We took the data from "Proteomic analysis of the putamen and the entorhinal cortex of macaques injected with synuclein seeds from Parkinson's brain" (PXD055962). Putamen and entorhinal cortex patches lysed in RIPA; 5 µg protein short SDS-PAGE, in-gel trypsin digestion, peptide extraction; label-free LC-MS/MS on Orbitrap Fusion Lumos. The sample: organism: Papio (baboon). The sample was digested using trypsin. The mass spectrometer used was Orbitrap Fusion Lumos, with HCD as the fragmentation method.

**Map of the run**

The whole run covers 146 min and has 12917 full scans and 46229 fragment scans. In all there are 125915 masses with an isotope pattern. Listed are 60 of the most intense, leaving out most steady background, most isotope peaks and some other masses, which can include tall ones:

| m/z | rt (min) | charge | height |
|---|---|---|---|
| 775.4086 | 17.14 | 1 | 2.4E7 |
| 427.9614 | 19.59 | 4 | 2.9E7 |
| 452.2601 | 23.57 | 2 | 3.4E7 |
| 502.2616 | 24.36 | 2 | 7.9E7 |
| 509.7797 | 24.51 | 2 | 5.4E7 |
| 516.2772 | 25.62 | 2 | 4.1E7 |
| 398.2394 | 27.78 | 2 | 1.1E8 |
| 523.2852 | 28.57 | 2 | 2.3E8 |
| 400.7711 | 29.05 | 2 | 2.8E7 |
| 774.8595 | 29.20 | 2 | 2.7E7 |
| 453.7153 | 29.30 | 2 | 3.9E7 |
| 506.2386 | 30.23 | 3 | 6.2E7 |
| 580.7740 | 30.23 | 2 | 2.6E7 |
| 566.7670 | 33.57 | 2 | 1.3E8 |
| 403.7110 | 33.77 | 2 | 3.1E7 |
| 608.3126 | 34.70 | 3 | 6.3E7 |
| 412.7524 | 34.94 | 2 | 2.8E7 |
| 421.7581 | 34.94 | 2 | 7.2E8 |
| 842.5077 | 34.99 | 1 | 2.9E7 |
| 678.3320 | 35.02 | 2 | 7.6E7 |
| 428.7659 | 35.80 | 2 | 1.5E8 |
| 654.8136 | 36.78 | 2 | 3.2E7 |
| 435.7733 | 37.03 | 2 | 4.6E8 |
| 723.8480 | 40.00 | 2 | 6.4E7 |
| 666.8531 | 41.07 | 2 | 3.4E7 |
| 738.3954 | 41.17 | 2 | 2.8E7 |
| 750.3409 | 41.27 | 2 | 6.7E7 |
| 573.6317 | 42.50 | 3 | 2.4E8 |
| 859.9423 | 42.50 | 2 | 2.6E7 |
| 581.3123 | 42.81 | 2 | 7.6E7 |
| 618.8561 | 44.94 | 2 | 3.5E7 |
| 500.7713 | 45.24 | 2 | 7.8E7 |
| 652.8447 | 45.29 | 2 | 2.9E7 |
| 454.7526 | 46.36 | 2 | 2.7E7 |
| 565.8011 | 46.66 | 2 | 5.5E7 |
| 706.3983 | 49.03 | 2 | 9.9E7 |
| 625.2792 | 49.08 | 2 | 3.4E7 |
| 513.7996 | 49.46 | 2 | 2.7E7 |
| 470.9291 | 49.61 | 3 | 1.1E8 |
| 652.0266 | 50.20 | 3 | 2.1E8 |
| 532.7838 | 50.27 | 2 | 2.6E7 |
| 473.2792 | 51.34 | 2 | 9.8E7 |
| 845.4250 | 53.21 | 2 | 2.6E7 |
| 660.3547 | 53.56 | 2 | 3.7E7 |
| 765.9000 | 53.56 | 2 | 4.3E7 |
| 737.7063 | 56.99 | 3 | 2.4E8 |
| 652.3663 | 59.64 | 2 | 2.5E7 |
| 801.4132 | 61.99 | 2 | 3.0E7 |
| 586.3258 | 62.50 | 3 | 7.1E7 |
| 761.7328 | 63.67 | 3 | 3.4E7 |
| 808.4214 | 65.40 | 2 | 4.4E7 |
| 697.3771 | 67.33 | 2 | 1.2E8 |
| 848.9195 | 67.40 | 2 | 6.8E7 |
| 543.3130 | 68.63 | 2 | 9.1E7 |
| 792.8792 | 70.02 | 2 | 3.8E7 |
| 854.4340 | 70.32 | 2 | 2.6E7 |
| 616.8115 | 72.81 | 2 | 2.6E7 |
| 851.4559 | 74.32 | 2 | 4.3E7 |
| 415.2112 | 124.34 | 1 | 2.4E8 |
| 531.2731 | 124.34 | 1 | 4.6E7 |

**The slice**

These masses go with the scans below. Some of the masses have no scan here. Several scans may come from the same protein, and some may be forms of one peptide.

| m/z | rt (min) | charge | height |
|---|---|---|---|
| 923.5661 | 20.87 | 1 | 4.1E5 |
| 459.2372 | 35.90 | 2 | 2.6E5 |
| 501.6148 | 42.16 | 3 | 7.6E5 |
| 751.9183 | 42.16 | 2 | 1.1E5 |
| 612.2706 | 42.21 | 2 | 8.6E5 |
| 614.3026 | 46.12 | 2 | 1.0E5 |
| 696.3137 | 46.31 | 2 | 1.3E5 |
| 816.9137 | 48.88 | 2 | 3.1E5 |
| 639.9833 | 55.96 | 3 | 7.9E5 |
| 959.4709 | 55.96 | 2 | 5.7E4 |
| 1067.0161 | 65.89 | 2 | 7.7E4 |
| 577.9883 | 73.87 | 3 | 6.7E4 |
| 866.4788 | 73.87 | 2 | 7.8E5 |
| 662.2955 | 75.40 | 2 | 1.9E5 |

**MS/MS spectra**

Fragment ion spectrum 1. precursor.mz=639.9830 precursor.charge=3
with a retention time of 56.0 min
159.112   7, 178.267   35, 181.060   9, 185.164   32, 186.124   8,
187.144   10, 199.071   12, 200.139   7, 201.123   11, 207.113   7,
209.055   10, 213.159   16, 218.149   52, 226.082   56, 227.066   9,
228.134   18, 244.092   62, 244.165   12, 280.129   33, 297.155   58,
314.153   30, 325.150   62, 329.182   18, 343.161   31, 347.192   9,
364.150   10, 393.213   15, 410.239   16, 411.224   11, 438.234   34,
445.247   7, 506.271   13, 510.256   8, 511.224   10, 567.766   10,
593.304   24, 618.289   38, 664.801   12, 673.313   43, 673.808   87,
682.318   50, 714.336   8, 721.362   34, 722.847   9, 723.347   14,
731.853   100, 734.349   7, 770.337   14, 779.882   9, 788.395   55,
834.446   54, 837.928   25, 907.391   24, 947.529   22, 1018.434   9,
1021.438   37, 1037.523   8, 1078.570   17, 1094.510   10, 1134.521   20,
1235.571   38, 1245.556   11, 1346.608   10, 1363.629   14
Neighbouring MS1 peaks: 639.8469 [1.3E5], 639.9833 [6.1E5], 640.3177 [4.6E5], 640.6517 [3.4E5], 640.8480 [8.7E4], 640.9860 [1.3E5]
Identified fragments: y2 218.149; y3 347.192; y4 510.256; y6 770.337; y7 907.391; y8 1021.438; y8 2+ 511.224; y9 1134.521; y9 2+ 567.766; y10 1235.571; y10 2+ 618.289; y11 1363.629; y11 2+ 682.318; y12 2+ 731.853; y13 2+ 788.395; y14 2+ 837.928; b2 244.092; b3 343.161; y2-H2O 200.139; y2-NH3 201.123; y3-H2O 329.182; y11-NH3 1346.608; y11-H2O 2+ 673.313; y11-NH3 2+ 673.808; y12-H2O 2+ 722.847; y13-NH3 2+ 779.882; b2-H2O 226.082; b2-NH3 227.066; b3-H2O 325.150; b4-H2O 438.234; int(VL-CO) 185.164; int(VL) 213.159; int(VQ) 228.134; int(YEA) 364.150; y12-H2O 2+ 13C 723.347
Putative IDs:
  ENVLVQTLNHEMYEAK | confident

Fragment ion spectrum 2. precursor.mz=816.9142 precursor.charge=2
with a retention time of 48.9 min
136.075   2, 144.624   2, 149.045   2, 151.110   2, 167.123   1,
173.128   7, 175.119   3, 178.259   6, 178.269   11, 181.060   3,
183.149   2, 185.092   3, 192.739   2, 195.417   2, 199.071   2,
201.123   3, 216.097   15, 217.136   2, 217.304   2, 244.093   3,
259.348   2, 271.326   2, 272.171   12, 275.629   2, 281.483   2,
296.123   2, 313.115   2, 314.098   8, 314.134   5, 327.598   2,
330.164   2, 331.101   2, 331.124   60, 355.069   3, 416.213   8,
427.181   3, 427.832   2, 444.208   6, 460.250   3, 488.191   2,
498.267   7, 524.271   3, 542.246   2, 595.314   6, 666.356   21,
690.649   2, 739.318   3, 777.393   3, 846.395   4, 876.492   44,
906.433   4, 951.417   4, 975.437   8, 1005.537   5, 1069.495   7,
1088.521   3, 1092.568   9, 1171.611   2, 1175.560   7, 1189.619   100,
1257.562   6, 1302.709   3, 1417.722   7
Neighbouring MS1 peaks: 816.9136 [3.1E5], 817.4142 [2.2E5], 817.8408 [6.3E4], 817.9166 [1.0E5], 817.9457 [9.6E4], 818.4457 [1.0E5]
Identified fragments: y1 175.119; y2 272.171; y4 498.267; y6 666.356; y8 876.492; y9 1005.537; y10 1092.568; y11 1189.619; y11 2+ 595.314; y12 1302.709; y13 1417.722; b2 216.097; b3 331.124; b4 444.208; y11-H2O 1171.611; b2-NH3 199.071; b3-H2O 313.115; b3-NH3 314.098; b4-NH3 427.181; b7-H2O 739.318; a4 416.213; int(PS) 185.092; int(QD) 244.093; int(PSE-H2O) 296.123; int(PSE) 314.134; int(PSEPL) 524.271
Putative IDs:
  SQDLPSEPLPAPEPR | confident

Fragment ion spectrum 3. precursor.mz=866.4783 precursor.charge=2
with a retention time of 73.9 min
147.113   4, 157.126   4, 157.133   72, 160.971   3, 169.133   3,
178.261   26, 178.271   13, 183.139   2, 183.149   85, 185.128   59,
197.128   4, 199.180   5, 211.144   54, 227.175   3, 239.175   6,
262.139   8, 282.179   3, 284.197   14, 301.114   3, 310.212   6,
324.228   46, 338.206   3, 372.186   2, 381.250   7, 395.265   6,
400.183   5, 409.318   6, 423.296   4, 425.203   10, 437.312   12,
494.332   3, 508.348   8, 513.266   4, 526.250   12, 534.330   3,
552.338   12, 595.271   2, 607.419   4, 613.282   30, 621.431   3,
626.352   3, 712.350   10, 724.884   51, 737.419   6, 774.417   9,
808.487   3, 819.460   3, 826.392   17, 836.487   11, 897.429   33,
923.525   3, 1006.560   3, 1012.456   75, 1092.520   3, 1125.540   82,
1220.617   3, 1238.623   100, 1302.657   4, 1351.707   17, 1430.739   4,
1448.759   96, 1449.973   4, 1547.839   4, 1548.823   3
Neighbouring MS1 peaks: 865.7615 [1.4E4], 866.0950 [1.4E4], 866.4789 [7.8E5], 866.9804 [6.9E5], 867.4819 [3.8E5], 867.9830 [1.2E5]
Identified fragments: y1 147.113; y2 262.139; y3 425.203; y4 526.250; y5 613.282; y6 712.350; y7 826.392; y8 897.429; y9 1012.456; y10 1125.540; y11 1238.623; y12 1351.707; y13 1448.759; y13 2+ 724.884; y14 1547.839; y14 2+ 774.417; b2 185.128; b3 284.197; b4 381.250; b5 494.332; b6 607.419; y5-H2O 595.271; y11-H2O 1220.617; y13-H2O 1430.739; a2 157.133; int(VP-CO) 169.133; int(PI-CO) 183.149; int(VP) 197.128; int(IL-CO) 199.180; int(PI) 211.144; int(IL) 227.175; int(DAN) 301.114; int(IVP) 310.212; int(PIL) 324.228; int(ANVS) 372.186; int(DANV) 400.183; int(IVPI) 423.296; int(PILL) 437.312; int(PILLD) 552.338
Putative IDs:
  AIVPILLDANVSTYDK | confident

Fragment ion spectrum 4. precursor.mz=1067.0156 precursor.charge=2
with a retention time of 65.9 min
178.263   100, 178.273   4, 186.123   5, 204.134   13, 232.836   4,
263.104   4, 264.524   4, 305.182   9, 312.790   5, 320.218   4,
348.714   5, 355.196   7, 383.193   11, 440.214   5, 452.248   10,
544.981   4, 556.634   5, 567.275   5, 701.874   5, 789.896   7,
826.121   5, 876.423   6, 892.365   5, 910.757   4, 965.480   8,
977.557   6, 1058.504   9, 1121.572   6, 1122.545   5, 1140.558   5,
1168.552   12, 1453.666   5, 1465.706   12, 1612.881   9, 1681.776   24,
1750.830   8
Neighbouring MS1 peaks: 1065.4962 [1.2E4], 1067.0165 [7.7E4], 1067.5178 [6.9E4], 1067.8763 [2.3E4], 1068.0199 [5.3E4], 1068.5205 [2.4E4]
Identified fragments: y2 204.134; y3 305.182; y4 452.248; y5 567.275; y9 965.480; y10 1121.572; y13 1465.706; y14 2+ 789.896; y16 1750.830; b4 383.193; b5 440.214; b11 1168.552; b14 1453.666; b16 1681.776; y2-H2O 186.123; a4 355.196; a11 1140.558; parent-NH3 2+ 1058.504
Putative IDs:
  [Gln->pyro-Glu]-QATVGDINTERPGMLDFTGK | confident

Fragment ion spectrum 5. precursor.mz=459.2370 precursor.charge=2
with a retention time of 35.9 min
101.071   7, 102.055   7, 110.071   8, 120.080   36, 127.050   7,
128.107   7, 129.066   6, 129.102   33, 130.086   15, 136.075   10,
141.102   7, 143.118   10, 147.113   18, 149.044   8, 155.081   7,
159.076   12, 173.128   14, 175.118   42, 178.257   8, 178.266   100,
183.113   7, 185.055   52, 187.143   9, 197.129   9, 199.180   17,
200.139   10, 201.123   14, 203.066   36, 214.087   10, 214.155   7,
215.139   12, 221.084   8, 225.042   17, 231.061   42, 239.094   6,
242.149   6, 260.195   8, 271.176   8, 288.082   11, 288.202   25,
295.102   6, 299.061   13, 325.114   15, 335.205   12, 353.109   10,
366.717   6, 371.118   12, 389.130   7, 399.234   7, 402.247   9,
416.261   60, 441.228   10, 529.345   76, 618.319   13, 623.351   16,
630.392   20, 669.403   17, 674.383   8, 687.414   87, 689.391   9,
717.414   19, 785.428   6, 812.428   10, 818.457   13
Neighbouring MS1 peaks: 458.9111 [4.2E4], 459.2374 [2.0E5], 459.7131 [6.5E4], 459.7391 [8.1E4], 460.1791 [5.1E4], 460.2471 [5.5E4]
Identified fragments: y1 175.118; y2 288.202; y3 416.261; y4 529.345; y5 630.392; y6 687.414; b2 231.061; b3 288.082; b4 389.130; y2-NH3 271.176; y3-NH3 399.234; y6-H2O 669.403; y6-H2O 2+ 335.205; b4-H2O 371.118; a2 203.066; int(GT) 159.076; int(TL-CO) 187.143; int(TL-H2O) 197.129; int(LQ-CO) 214.155; int(TL) 215.139; int(LQ) 242.149; immonium Q 101.071
Putative IDs:
  DDGTLQLR | confident

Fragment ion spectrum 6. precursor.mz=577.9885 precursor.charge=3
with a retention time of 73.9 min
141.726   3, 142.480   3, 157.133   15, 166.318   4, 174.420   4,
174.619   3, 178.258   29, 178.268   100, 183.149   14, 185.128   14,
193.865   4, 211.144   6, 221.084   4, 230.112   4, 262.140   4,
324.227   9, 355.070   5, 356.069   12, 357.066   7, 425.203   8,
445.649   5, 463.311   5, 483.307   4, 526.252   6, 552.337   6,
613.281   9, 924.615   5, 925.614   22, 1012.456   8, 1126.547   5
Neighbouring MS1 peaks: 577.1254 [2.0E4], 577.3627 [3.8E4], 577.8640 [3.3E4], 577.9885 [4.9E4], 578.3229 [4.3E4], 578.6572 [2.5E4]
The same neutral mass as scan 3, in a different charge state and at about the same time. The peaks in common include scan 3's b2, y2, y3, y4, y5 and y9.
Identified fragments: y2 262.140; y3 425.203; y4 526.252; y5 613.281; y9 1012.456; b2 185.128; a2 157.133
Putative IDs:
  AIVPILLDANVSTYDK | probable

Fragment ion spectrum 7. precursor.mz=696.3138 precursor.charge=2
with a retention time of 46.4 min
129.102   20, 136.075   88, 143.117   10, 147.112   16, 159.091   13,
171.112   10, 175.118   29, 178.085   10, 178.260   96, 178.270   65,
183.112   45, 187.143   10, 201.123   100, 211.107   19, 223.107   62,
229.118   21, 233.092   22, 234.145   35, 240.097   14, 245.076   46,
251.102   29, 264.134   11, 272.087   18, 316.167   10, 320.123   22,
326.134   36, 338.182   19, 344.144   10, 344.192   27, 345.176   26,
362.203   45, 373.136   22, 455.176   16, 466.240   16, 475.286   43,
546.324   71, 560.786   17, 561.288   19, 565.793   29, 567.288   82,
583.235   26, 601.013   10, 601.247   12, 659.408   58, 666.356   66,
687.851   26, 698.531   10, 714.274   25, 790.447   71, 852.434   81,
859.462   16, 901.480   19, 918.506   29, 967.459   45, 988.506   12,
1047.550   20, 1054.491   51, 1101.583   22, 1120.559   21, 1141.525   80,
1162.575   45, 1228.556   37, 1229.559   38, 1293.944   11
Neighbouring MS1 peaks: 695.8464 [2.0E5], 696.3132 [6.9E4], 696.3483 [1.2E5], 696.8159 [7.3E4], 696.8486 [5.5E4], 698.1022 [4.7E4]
Identified fragments: y1 175.118; y2 338.182; y3 466.240; y4 567.288; y5 666.356; y6 852.434; y7 967.459; y8 1054.491; y9 1141.525; y10 1228.556; b2 251.102; b2-H2O 233.092; b3-H2O 320.123; a2 223.107; immonium Y 136.075; immonium W 159.091; y10 13C 1229.559
Putative IDs:
  YSSSDWVTQYR | confident
Probably mixed in: EVDEQMLAIQSK (2+), giving y1 147.112; b2 229.118; y2 234.145; b3 344.144; y3 362.203; y4 475.286; y5 546.324; b5 601.247; y6 659.408; y7 790.447; y8 918.506; y9 1047.550; y10 1162.575

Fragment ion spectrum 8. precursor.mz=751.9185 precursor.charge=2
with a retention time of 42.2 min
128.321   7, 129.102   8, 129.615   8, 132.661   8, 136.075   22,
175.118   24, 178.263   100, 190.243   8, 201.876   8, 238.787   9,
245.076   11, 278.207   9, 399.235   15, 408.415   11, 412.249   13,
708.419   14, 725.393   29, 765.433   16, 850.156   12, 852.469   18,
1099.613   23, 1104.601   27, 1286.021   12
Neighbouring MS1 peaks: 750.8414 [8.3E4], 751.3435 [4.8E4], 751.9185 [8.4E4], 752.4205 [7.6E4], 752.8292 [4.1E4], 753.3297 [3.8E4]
Identified fragments: y1 175.118; y9 1104.601; b3 399.235; b9 1099.613; immonium Y 136.075
Putative IDs:
  LERPVIYIDQTR | probable

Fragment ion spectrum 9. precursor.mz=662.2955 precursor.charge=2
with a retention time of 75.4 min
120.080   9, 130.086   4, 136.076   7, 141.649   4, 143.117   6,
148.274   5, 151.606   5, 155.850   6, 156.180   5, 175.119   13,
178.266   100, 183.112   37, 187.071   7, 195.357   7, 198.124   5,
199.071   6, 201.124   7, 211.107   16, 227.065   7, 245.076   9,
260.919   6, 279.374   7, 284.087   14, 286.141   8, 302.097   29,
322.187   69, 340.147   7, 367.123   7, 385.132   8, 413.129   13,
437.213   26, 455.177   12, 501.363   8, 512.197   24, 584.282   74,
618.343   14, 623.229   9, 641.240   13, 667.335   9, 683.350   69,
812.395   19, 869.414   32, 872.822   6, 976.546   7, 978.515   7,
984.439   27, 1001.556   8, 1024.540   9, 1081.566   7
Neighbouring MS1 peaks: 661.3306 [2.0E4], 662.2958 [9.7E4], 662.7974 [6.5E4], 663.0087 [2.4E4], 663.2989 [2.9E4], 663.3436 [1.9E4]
Identified fragments: y1 175.119; y2 322.187; y3 437.213; y4 584.282; y5 683.350; y6 812.395; y7 869.414; y8 984.439; b2 211.107; b3 340.147; b4 455.177; b5 512.197; b6 641.240; b6-H2O 623.229; a2 183.112; int(GE) 187.071; int(ED-H2O) 227.065; int(ED) 245.076; int(EDG-H2O) 284.087; int(GEV) 286.141; int(EDG) 302.097; immonium F 120.080
Putative IDs:
  [Gln->pyro-Glu]-QVEDGEVFDFR | confident

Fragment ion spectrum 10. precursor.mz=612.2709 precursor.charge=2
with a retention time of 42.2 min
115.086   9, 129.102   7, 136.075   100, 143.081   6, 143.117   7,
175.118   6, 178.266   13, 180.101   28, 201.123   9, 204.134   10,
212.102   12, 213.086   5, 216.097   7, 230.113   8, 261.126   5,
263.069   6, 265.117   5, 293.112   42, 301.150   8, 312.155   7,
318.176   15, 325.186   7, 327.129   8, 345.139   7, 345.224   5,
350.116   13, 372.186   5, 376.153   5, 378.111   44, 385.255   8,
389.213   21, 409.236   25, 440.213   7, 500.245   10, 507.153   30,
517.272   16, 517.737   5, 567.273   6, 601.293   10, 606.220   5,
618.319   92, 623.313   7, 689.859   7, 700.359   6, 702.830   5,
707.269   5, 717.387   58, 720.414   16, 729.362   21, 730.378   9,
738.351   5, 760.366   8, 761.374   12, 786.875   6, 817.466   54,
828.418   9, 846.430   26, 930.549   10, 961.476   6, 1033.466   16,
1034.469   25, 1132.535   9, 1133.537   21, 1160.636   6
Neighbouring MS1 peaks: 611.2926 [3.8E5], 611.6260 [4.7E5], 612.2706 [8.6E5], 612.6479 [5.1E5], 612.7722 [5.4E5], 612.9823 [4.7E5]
Identified fragments: y2 204.134; y3 318.176; y4 389.213; y5 517.272; y6 618.319; y7 717.387; y8 846.430; b3 378.111; b4 507.153; b5 606.220; b6 707.269; y1-H2O 129.102; y3-NH3 301.150; y4-NH3 372.186; y5-NH3 500.245; y6-NH3 601.293; y7-NH3 700.359; y8-H2O 828.418; a3 350.116; int(VT) 201.123; int(TQ-H2O) 212.102; int(TQ) 230.113; int(YE-CO) 265.117; int(YE) 293.112; immonium Y 136.075
Putative IDs:
  C[Pyro-carbamidomethyl]AYEVTQANGK | likely

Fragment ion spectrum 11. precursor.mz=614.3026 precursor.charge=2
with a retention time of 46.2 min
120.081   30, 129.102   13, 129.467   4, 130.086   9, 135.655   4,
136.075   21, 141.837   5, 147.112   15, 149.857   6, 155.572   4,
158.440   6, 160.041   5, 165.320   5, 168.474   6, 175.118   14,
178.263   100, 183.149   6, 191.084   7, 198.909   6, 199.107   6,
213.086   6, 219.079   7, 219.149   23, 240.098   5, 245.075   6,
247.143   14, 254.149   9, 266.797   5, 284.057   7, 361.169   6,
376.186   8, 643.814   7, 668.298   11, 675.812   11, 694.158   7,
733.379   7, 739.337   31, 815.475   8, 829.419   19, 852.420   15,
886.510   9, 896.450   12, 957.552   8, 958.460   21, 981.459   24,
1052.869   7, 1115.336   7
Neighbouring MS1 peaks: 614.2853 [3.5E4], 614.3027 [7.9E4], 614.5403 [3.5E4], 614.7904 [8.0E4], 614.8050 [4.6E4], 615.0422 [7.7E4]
Identified fragments: y1 175.118; y5 668.298; y6 739.337; y7 852.420; y8 981.459; b2 247.143; b3 376.186; y6-H2O 2+ 361.169; a2 219.149; immonium F 120.081; immonium Y 136.075
Putative IDs:
  VFEIAYSQDR | confident

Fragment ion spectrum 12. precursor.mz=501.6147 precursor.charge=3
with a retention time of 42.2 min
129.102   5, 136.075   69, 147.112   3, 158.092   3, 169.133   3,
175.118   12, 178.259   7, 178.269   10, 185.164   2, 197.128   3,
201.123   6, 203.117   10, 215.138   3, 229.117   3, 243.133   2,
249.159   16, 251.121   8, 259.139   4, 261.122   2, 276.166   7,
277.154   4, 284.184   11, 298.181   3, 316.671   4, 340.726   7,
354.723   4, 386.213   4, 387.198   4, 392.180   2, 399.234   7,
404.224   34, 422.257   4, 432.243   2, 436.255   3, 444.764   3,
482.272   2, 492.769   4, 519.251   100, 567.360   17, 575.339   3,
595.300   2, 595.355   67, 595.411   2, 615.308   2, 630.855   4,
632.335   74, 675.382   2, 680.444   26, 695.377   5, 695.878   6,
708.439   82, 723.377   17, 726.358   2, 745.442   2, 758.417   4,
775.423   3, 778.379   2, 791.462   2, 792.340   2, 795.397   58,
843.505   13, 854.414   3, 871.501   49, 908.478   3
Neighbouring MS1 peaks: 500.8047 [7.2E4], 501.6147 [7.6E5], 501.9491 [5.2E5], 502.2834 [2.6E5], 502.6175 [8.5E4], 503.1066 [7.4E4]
Identified fragments: y1 175.118; y2 276.166; y3 404.224; y4 519.251; y5 632.335; y5 2+ 316.671; y6 795.397; y7 908.478; y10 2+ 630.855; y11 2+ 695.377; b2 243.133; b3 399.234; b5 595.355; b5 2+ 298.181; b6 708.439; b6 2+ 354.723; b7 871.501; b7 2+ 436.255; y1-NH3 158.092; y2-NH3 259.139; y3-H2O 386.213; y3-NH3 387.198; y4-H2O 2+ 251.121; y5-NH3 615.308; a2 215.138; a5 567.360; a6 680.444; a7 843.505; int(PV-CO) 169.133; int(PV) 197.128; int(ID-CO) 201.123; int(ID) 229.117; int(IY-CO) 249.159; int(IY) 277.154; int(YID) 392.180; int(ERPV) 482.272; immonium Y 136.075; y11 2+ 13C 695.878
Putative IDs:
  LERPVIYIDQTR | confident

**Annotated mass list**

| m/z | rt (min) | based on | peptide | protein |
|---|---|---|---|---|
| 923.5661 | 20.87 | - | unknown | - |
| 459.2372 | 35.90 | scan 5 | DDGTLQLR | CNTNAP1 |
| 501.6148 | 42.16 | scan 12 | LERPVIYIDQTR | MAOB |
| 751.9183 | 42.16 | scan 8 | LERPVIYIDQTR | MAOB |
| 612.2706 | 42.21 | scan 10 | C[Pyro-carbamidomethyl]AYEVTQANGK (uncertain) | STXBP1, if the peptide is right |
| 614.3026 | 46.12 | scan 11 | VFEIAYSQDR | GLB1 |
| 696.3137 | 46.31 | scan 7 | YSSSDWVTQYR | CNTNAP2 |
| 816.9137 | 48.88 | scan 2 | SQDLPSEPLPAPEPR | STK32C |
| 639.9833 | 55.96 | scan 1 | ENVLVQTLNHEMYEAK | MAOB |
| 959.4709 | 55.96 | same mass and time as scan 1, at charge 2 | ENVLVQTLNHEMYEAK | MAOB |
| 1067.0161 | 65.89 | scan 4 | [Gln->pyro-Glu]-QATVGDINTERPGMLDFTGK | Acyl-CoA-binding protein (A0A2I3MQM2) |
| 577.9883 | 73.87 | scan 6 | AIVPILLDANVSTYDK | STXBP1 |
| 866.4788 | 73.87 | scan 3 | AIVPILLDANVSTYDK | STXBP1 |
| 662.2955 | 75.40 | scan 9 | [Gln->pyro-Glu]-QVEDGEVFDFR | NCKAP1 |

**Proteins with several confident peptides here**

- Scans 1, 8 and 12: 2 peptides of Amine oxidase (MAOB, A0A096P0S6, Papio anubis). These scans cover residues 223-250 of its 512 residues.